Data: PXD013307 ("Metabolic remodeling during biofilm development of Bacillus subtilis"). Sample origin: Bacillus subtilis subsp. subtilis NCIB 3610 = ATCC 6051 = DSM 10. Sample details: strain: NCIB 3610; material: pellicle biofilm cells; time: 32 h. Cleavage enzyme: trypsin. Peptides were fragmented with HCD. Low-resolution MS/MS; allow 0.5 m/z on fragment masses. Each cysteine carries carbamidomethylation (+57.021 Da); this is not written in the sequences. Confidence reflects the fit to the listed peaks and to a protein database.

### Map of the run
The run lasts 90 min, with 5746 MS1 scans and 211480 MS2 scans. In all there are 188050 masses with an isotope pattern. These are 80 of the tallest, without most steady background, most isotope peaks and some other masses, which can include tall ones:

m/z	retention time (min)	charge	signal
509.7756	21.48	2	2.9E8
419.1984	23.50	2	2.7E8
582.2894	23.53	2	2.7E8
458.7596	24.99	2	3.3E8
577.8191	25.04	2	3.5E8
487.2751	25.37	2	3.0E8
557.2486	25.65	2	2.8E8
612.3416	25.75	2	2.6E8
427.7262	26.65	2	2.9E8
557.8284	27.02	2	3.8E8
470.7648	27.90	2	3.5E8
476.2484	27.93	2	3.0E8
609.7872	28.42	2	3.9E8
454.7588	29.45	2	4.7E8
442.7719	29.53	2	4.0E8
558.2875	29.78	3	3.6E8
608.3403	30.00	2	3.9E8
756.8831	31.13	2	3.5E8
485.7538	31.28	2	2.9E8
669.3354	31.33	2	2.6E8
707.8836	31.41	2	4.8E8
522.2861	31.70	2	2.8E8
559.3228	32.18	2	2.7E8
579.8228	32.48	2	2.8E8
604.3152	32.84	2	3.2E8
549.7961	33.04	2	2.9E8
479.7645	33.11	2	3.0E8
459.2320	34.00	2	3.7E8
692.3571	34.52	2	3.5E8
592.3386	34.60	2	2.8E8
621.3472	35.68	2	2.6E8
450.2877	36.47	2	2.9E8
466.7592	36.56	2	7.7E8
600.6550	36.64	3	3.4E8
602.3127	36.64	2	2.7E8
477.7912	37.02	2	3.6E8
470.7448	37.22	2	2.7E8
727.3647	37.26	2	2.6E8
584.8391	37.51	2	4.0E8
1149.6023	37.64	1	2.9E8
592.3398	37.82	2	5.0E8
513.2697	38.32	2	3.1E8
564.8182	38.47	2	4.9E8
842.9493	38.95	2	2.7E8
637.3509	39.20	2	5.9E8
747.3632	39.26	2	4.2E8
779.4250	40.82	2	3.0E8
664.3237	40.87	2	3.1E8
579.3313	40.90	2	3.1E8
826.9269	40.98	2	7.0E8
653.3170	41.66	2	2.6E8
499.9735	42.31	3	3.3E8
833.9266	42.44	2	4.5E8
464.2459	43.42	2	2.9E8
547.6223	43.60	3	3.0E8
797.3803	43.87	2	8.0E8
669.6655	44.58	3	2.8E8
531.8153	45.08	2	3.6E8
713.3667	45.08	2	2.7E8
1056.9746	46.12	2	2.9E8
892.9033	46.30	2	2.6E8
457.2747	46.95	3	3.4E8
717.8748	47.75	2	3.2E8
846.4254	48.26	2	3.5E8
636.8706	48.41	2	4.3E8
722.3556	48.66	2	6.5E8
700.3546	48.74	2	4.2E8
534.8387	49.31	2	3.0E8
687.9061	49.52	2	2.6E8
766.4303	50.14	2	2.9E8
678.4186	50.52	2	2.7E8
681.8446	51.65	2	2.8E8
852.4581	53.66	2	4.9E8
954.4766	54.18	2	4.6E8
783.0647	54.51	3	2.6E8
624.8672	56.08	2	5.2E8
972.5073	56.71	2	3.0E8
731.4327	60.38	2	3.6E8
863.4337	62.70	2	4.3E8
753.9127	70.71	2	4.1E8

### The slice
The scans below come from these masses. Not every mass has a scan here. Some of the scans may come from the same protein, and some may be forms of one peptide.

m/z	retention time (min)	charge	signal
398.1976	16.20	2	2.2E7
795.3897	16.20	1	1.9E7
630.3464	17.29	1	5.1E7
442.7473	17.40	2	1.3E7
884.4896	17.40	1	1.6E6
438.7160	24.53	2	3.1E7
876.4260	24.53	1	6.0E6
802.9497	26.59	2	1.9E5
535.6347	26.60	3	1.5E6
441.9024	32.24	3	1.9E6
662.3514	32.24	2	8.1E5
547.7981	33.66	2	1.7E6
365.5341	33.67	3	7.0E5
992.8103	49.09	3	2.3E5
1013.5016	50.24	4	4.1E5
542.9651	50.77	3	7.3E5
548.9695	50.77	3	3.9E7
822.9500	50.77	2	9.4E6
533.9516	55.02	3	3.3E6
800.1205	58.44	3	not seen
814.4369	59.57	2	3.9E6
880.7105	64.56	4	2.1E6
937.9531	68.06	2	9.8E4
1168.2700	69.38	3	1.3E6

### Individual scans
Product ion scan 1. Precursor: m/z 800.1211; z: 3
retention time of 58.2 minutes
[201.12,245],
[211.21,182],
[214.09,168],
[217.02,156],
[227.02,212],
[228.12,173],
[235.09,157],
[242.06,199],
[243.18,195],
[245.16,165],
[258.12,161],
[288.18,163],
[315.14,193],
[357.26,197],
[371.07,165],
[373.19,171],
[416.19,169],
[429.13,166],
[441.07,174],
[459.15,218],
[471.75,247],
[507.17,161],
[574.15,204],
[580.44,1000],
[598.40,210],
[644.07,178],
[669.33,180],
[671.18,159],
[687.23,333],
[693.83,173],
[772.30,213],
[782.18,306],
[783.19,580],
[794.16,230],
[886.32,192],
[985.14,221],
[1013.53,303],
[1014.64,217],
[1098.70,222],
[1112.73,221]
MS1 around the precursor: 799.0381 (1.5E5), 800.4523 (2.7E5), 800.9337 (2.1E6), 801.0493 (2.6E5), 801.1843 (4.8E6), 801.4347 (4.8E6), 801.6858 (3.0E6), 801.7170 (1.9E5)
Potential peptides:
  SLNVALRQELDLFVCLRPVR [90%]
Protein: Isocitrate dehydrogenase [NADP] (icd, P39126)
Peaks accounted for: {"b2": 201.12, "b3": 315.14, "y3": 371.07, "y9²⁺ or b6-H2O": 580.44, "b6": 598.40, "p-H2O³⁺": 794.16, "b19²⁺": 1112.73}

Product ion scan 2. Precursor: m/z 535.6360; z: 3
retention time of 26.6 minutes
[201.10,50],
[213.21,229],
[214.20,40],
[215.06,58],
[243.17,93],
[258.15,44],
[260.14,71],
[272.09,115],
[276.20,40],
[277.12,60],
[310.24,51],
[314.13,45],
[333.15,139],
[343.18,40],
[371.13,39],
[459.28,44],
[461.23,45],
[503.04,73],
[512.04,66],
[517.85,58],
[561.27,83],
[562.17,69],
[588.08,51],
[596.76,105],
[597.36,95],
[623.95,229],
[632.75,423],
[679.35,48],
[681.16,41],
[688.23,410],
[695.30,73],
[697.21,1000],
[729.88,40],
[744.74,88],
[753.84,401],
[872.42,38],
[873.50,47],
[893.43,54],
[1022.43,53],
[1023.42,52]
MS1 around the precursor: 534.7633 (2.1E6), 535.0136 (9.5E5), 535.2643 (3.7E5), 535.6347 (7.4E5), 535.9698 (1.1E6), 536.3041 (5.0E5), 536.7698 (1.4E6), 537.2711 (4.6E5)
Potential peptides:
  VLEAAVEK(but)AYKGEK [90%]
Protein: Isocitrate dehydrogenase [NADP] (icd, P39126)
Peaks accounted for: {"b2": 213.21, "y2-H2O": 258.15, "y2": 276.20, "a3": 314.13, "y3": 333.15, "y4": 461.23, "y9²⁺": 561.27, "y10²⁺": 596.76, "y11²⁺": 632.75, "y6": 695.30, "y12²⁺": 697.21, "b13²⁺": 729.88, "y13-NH3²⁺ or y13-H2O²⁺": 744.74, "y13²⁺": 753.84, "y7": 893.43, "y8": 1022.43}

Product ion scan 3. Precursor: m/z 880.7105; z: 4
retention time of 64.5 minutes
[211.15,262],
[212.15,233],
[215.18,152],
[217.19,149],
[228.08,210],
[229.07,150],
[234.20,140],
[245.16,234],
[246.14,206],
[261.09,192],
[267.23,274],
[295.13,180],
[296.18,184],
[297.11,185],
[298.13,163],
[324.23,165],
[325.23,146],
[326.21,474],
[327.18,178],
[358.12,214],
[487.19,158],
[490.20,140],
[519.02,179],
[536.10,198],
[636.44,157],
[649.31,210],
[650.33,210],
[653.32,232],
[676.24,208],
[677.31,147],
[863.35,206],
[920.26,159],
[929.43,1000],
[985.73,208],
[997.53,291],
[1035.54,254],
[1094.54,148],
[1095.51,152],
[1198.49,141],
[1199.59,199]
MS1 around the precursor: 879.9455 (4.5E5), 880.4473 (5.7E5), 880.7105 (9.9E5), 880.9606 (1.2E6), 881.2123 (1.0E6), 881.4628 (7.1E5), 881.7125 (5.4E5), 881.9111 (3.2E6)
Potential peptides:
  ITVSNGVLNVPNNPIIPFIEGDGTGPDIWNAASK [60%]
Protein: Isocitrate dehydrogenase [NADP] (icd, P39126), if the peptide is right
Peaks accounted for: {"b2": 215.18, "y2-NH3": 217.19, "y2": 234.20, "b3-H2O": 296.18, "y4-H2O": 358.12, "y5": 490.20, "b7-H2O": 653.32, "y6": 676.24, "y18-H2O²⁺ or y18-NH3²⁺": 929.43, "b10": 997.53, "b11": 1094.54, "b21²⁺": 1095.51, "y12-H2O": 1198.49, "y12-NH3": 1199.59}

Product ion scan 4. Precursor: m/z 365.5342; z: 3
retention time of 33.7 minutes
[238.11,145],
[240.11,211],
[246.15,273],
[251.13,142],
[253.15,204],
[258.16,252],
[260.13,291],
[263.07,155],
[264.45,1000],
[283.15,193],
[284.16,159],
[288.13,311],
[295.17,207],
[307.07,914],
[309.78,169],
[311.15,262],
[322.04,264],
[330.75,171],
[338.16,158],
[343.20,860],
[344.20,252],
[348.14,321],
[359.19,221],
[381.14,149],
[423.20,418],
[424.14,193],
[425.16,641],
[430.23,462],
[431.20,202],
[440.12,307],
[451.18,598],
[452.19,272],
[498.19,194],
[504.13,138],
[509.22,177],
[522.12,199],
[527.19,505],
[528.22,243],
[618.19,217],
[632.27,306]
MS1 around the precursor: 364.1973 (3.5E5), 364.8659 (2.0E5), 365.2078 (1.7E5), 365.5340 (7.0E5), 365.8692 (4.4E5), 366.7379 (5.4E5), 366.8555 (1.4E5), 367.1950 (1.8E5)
Potential peptides:
  YFTGVPSPVK [98%]
Protein: Isocitrate dehydrogenase [NADP] (icd, P39126)
Peaks accounted for: {"y2": 246.15, "y5²⁺": 264.45, "a2": 283.15, "b2": 311.15, "y3": 343.20, "b8²⁺": 425.16, "y4": 430.23, "b4-H2O": 451.18, "y5": 527.19}

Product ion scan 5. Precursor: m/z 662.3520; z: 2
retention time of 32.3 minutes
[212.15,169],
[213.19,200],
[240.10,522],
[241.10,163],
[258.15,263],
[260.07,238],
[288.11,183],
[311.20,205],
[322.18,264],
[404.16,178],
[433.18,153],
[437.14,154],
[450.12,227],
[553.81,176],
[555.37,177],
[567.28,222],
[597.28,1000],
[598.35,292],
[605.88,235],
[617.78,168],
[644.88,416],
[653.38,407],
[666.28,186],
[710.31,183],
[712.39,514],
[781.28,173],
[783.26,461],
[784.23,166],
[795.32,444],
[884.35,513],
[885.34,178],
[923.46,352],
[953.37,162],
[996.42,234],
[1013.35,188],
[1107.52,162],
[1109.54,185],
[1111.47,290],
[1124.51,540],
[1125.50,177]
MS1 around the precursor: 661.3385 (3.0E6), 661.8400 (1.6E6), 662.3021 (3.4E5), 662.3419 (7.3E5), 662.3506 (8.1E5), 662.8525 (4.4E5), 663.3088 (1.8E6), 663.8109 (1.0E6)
Potential peptides:
  ITWKEVYAGEK [99%]
Protein: Isocitrate dehydrogenase [NADP] (icd, P39126)
Peaks accounted for: {"y2-H2O": 258.15, "y4": 404.16, "y9²⁺": 555.37, "y5": 567.28, "y10²⁺": 605.88, "p-H2O²⁺": 653.38, "y6": 666.28, "y7": 795.32, "y8": 923.46, "y9": 1109.54}

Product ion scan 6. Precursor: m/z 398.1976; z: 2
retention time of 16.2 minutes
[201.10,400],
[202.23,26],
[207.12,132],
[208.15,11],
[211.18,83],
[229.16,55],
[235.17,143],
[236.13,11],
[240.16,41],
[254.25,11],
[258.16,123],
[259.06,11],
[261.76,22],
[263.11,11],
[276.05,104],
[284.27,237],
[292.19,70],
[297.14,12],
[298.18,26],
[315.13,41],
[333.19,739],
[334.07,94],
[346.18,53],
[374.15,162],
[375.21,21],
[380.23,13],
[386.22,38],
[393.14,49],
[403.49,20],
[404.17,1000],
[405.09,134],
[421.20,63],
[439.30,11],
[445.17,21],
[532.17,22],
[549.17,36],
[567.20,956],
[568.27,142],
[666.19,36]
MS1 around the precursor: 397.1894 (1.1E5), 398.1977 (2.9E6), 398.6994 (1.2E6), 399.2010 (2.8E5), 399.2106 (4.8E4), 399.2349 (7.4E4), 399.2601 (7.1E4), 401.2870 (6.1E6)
Against scan 5, this peptide measures about 528.31 Da lighter. The peaks in common include that scan's y4, y5 and y6.
Potential peptides:
  EVYAGEK [95%]
Protein: Isocitrate dehydrogenase [NADP] (icd, P39126)
Peaks accounted for: {"a2": 201.10, "b2-H2O": 211.18, "b2": 229.16, "y2-H2O": 258.16, "y2": 276.05, "y5²⁺": 284.27, "y3-H2O": 315.13, "y3": 333.19, "b3-H2O": 374.15, "b3-H2O isotope": 375.21, "y4-H2O": 386.22, "y4": 404.17, "y4 isotope": 405.09, "b4-H2O": 445.17, "y5-H2O": 549.17, "y5": 567.20, "y5 isotope": 568.27, "y6": 666.19}

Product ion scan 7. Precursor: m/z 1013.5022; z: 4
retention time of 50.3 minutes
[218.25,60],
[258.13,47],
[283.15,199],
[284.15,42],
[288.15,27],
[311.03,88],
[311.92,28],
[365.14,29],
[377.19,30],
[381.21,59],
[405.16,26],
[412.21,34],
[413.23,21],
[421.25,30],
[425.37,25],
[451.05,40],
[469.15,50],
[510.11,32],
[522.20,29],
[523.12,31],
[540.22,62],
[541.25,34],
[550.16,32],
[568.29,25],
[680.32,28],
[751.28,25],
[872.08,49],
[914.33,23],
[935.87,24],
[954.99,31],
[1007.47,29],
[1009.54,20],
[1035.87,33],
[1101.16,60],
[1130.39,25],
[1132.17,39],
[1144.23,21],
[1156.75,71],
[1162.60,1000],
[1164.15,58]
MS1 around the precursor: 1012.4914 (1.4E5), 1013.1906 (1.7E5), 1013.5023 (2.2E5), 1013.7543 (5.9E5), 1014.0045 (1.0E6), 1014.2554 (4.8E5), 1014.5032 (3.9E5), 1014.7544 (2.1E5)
Potential peptides:
  YFTGVPSPVKRPEDTDMVIFRENTEDIYAGIEYAK [90%]
Protein: Isocitrate dehydrogenase [NADP] (icd, P39126)
Peaks accounted for: {"y2": 218.25, "a2": 283.15, "b2": 311.03, "y3": 381.21, "b3": 412.21, "b4": 469.15, "y4": 510.11, "b5-H2O": 550.16, "b5": 568.29, "y6": 680.32, "y7": 751.28, "y8": 914.33, "y9-H2O": 1009.54}

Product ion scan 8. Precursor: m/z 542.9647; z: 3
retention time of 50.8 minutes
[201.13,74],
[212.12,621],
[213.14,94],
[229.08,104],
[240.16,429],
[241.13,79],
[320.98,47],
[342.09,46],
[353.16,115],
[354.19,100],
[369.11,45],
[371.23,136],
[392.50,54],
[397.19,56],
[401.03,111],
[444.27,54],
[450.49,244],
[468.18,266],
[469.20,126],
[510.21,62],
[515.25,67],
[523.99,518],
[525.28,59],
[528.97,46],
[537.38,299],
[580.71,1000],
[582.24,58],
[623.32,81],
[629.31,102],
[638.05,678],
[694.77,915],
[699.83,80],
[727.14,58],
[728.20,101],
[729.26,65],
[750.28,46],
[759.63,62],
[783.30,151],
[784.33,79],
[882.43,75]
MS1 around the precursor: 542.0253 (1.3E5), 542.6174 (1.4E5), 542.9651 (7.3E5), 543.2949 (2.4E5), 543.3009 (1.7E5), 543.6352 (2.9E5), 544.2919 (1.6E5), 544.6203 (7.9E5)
Potential peptides:
  QE(-h2o)LDLFVCLRPVR [85%]
Protein: Isocitrate dehydrogenase [NADP] (icd, P39126)
Peaks accounted for: {"a2": 212.12, "b2": 240.16, "b3": 353.16, "y3": 371.23, "y6²⁺": 401.03, "y7²⁺": 450.49, "b4": 468.18, "y4-NH3": 510.21, "y8²⁺": 523.99, "y9²⁺": 580.71, "y5-NH3": 623.32, "y10²⁺": 638.05, "y11²⁺": 694.77, "b12²⁺": 727.14, "b6": 728.20}

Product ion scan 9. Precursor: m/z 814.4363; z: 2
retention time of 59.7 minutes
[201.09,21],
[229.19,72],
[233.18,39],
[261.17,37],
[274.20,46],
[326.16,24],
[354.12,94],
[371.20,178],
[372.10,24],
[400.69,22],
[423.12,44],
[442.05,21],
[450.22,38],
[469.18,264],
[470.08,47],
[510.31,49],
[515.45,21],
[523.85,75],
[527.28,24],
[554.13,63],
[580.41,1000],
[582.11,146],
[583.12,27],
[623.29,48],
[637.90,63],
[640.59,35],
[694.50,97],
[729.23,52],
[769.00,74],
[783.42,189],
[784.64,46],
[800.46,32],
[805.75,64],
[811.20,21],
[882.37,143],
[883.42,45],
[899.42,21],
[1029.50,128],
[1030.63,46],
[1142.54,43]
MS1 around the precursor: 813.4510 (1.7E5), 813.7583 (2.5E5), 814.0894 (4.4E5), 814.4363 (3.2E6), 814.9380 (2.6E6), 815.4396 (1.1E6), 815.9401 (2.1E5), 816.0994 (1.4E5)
Compared with scan 8, the neutral mass is about 0.99 Da heavier. Recurring here: scan 8's y3, y6²⁺, y7²⁺, y8²⁺, y9²⁺, y10²⁺ and y11²⁺.
Potential peptides:
  (pyro)-QELDLFVCLRPVR [99%]
Protein: Isocitrate dehydrogenase [NADP] (icd, P39126)
Peaks accounted for: {"y2": 274.20, "a3": 326.16, "b3": 354.12, "y3": 371.20, "y3 isotope": 372.10, "y6²⁺": 400.69, "y7²⁺": 450.22, "b4": 469.18, "b4 isotope": 470.08, "y4-NH3": 510.31, "y8²⁺": 523.85, "y4": 527.28, "y9²⁺": 580.41, "b5": 582.11, "b5 isotope": 583.12, "y5-NH3": 623.29, "y10²⁺": 637.90, "y11²⁺": 694.50, "b6": 729.23, "y6-NH3": 783.42, "y6": 800.46, "y7-NH3": 882.37, "y7-NH3 isotope": 883.42, "y7": 899.42, "y8-NH3": 1029.50, "y8-NH3 isotope": 1030.63, "y9-NH3": 1142.54}

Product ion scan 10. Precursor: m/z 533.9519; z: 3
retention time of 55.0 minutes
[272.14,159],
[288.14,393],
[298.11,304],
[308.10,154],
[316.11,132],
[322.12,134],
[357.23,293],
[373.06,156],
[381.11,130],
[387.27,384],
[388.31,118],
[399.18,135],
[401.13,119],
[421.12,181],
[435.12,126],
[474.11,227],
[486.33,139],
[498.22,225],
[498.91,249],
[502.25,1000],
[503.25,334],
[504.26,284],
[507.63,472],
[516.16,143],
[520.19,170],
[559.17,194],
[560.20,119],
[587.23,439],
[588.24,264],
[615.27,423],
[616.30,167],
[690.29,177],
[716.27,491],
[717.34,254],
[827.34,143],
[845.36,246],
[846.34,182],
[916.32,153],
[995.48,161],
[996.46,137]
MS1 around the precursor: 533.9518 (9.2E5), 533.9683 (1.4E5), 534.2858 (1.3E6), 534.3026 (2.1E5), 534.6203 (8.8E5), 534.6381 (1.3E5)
Potential peptides:
  TGEWLPAETLDVIR [99%]
Protein: Isocitrate dehydrogenase [NADP] (icd, P39126)
Peaks accounted for: {"y2": 288.14, "y5²⁺": 308.10, "y3": 387.27, "y3 isotope": 388.31, "b4": 474.11, "y9-H2O²⁺": 498.22, "y4": 502.25, "y4 isotope": 503.25, "y9²⁺": 507.63, "b5": 587.23, "y5": 615.27, "y5 isotope": 616.30, "y6": 716.27, "y6 isotope": 717.34, "y7": 845.36, "y8": 916.32, "y9-H2O": 995.48}

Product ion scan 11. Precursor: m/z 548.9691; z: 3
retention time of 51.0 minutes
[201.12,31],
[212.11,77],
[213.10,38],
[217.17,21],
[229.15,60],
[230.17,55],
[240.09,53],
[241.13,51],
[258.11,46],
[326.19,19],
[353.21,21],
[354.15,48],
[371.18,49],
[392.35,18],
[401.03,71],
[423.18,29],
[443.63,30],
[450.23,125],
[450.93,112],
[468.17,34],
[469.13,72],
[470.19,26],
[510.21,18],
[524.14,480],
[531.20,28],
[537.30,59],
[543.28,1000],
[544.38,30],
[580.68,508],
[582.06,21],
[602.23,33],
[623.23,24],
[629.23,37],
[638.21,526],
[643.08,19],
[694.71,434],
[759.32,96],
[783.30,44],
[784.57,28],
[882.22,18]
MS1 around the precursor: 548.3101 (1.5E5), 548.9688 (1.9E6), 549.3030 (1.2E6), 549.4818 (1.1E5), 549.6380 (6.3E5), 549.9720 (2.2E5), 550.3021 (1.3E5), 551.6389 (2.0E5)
Compared with scan 9, this peptide measures about 17.03 Da heavier. Recurring here: that scan's y7²⁺, y8²⁺, y9²⁺ and y11²⁺.
Potential peptides:
  QELDLFVCLRPVR [99%]
Protein: Isocitrate dehydrogenase [NADP] (icd, P39126)
Peaks accounted for: {"b2-H2O": 240.09, "b2": 258.11, "b7²⁺": 423.18, "y7²⁺": 450.23, "b4-H2O": 468.17, "b4-NH3": 469.13, "b4-NH3 isotope": 470.19, "y8²⁺": 524.14, "p-H2O³⁺": 543.28, "y9²⁺": 580.68, "y10²⁺ or b10²⁺": 638.21, "y11²⁺": 694.71, "y12²⁺": 759.32}

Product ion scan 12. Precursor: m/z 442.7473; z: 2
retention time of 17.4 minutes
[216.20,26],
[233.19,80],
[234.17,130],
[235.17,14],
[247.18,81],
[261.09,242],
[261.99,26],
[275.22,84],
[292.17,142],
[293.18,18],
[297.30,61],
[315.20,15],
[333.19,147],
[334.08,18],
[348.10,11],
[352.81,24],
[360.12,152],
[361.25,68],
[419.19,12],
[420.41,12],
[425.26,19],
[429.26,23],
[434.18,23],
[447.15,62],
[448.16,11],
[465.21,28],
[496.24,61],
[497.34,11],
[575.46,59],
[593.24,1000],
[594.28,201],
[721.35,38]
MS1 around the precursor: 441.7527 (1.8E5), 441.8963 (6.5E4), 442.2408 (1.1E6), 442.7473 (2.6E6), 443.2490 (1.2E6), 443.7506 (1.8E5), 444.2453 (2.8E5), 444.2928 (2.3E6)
Potential peptides:
  YKPYVSK [99%]
Protein: Uncharacterized protein YhjA (yhjA, O07555)
Peaks accounted for: {"y2-H2O": 216.20, "y2": 234.17, "b2-NH3": 275.22, "b2": 292.17, "y5²⁺": 297.30, "y3": 333.19, "y4": 496.24, "y4 isotope": 497.34, "y5": 593.24, "y5 isotope": 594.28}

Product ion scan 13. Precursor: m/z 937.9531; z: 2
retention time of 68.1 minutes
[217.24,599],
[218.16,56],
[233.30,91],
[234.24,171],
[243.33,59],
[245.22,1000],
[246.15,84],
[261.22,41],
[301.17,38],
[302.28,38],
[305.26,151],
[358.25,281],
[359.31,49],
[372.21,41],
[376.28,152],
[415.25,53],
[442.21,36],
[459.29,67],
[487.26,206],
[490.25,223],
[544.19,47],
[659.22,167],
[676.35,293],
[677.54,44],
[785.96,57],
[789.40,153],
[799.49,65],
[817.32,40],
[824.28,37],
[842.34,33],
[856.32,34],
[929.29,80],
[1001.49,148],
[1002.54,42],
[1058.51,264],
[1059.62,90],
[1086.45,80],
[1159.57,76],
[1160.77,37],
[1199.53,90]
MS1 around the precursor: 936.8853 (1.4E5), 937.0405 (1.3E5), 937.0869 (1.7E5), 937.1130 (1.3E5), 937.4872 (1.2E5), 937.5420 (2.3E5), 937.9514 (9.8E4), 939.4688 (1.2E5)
Potential peptides:
  PFIEGDGTGPDIWNAASK [99%]
Protein: Isocitrate dehydrogenase [NADP] (icd, P39126)
Peaks accounted for: {"a2": 217.24, "y2": 234.24, "b2": 245.22, "y3": 305.26, "b3": 358.25, "b3 isotope": 359.31, "y4": 376.28, "a4": 459.29, "b4": 487.26, "y5": 490.25, "b5": 544.19, "b6": 659.22, "y6": 676.35, "y6 isotope": 677.54, "y7": 789.40, "b8-H2O": 799.49, "b8": 817.32, "b9-H2O": 856.32, "y9": 1001.49, "y9 isotope": 1002.54, "y10": 1058.51, "y10 isotope": 1059.62, "b11": 1086.45, "y11": 1159.57, "y11 isotope": 1160.77, "b12": 1199.53}

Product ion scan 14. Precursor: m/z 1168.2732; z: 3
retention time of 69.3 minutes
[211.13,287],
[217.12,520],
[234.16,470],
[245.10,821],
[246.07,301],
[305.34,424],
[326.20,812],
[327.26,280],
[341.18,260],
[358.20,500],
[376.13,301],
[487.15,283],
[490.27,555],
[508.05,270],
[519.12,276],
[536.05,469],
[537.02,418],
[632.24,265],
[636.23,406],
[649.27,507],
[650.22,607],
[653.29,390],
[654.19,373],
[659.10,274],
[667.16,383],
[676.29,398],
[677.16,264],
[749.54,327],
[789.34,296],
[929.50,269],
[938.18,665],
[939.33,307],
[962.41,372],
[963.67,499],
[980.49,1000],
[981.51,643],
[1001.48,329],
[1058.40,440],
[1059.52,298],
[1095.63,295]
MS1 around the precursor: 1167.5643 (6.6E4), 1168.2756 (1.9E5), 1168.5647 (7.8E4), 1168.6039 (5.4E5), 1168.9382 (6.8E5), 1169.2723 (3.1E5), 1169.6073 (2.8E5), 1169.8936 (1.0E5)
Potential peptides:
  ITVSN(-nh3)GVLNVPNNPIIPFIEGDGTGPDIWNAASK [35%]
Protein: Isocitrate dehydrogenase [NADP] (icd, P39126), if the peptide is right
Peaks accounted for: {"y2": 234.16, "y3": 305.34, "y4": 376.13, "y5": 490.27, "y6": 676.29, "y7": 789.34, "y18²⁺": 938.18, "b10": 980.49, "b10 isotope": 981.51, "y9": 1001.48, "y10": 1058.40}

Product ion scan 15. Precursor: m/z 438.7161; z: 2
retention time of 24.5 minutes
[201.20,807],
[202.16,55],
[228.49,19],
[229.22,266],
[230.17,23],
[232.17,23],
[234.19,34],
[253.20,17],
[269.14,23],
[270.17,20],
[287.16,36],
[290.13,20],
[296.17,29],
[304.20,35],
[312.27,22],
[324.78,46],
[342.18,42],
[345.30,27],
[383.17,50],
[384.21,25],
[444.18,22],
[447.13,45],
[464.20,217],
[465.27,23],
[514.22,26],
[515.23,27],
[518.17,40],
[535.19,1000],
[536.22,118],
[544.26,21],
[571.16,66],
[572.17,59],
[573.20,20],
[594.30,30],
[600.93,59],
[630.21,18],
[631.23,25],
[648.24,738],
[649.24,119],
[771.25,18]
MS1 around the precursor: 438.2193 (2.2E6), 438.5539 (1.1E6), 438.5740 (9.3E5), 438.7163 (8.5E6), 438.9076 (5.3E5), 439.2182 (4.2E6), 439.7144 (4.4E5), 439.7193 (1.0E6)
Potential peptides:
  DLIACER [99%]
Protein: Uncharacterized protein YhjA (yhjA, O07555)
Peaks accounted for: {"a2": 201.20, "b2": 229.22, "y2-NH3": 287.16, "y2": 304.20, "y5²⁺": 324.78, "b3": 342.18, "y3-NH3": 447.13, "y3": 464.20, "y3 isotope": 465.27, "y4-NH3": 518.17, "y4": 535.19, "y4 isotope": 536.22, "y5-NH3": 631.23, "y5": 648.24, "y5 isotope": 649.24}

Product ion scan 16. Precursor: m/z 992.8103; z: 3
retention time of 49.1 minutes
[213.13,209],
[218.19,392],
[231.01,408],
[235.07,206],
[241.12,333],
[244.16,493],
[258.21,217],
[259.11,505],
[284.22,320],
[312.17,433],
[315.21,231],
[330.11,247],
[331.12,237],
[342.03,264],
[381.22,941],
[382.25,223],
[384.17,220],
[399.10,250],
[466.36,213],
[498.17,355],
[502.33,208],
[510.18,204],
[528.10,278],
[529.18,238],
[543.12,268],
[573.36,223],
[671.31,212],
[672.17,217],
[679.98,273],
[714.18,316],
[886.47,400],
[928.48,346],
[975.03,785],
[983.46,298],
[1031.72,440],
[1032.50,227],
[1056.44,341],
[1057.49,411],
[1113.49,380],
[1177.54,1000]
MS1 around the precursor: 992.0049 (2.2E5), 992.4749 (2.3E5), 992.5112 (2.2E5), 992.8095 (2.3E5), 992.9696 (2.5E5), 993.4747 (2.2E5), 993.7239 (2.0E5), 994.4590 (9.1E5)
Potential peptides:
  RPEDTDMVIFRENTEDIYAGIEYAK selected as M+1 [80%]
  RPEDTDMVIFREN(deam)TEDIYAGIEYAK [5%]
The 1 Da shift has two readings: isotope or deamidation.
Protein: Isocitrate dehydrogenase [NADP] (icd, P39126)
Peaks accounted for (first sequence): {"y2": 218.19, "y5²⁺": 312.17, "y3": 381.22, "y3 isotope": 382.25, "b4": 498.17, "y4": 510.18, "b6": 714.18, "y15²⁺": 886.47, "b16²⁺": 975.03, "b17²⁺": 1031.72, "b9": 1057.49, "b18²⁺": 1113.49, "b20²⁺": 1177.54}

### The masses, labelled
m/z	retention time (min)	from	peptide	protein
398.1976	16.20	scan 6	EVYAGEK	icd
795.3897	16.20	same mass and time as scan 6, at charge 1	EVYAGEK	icd
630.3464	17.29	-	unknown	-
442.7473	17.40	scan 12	YKPYVSK	yhjA
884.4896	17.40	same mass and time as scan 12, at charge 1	YKPYVSK	yhjA
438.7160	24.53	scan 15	DLIACER	yhjA
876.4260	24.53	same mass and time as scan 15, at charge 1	DLIACER	yhjA
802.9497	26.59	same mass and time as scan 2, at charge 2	VLEAAVEK(but)AYKGEK	icd
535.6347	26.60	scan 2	VLEAAVEK(but)AYKGEK	icd
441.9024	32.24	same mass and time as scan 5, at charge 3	ITWKEVYAGEK	icd
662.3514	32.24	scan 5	ITWKEVYAGEK	icd
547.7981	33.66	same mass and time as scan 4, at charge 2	YFTGVPSPVK	icd
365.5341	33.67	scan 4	YFTGVPSPVK	icd
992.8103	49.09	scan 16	RPEDTDMVIFRENTEDIYAGIEYAK selected as M+1 (uncertain)	icd
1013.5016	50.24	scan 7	YFTGVPSPVKRPEDTDMVIFRENTEDIYAGIEYAK	icd
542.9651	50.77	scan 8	QE(-h2o)LDLFVCLRPVR	icd
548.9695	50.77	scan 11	QELDLFVCLRPVR	icd
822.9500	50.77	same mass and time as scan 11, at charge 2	QELDLFVCLRPVR	icd
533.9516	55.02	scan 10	TGEWLPAETLDVIR	icd
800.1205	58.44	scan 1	SLNVALRQELDLFVCLRPVR	icd
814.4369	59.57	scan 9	(pyro)-QELDLFVCLRPVR	icd
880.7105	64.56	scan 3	ITVSNGVLNVPNNPIIPFIEGDGTGPDIWNAASK (uncertain)	icd, if the peptide is right
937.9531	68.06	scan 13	PFIEGDGTGPDIWNAASK	icd
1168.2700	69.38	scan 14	ITVSN(-nh3)GVLNVPNNPIIPFIEGDGTGPDIWNAASK (only a guess)	icd, if the peptide is right

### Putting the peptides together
- Scans 1, 2, 4, 5, 6, 7, 8, 9, 10, 11, 13 and 16: 10 peptides of Isocitrate dehydrogenase [NADP] (icd, P39126). These scans cover residues 23-54, 56-66, 71-84 and 104-158 of its 423 residues. Scans 3 and 14 may belong here too.
- Scans 12 and 15: 2 peptides of Uncharacterized protein YhjA (yhjA, O07555). These scans cover residues 63-69 and 83-89 of its 89 residues.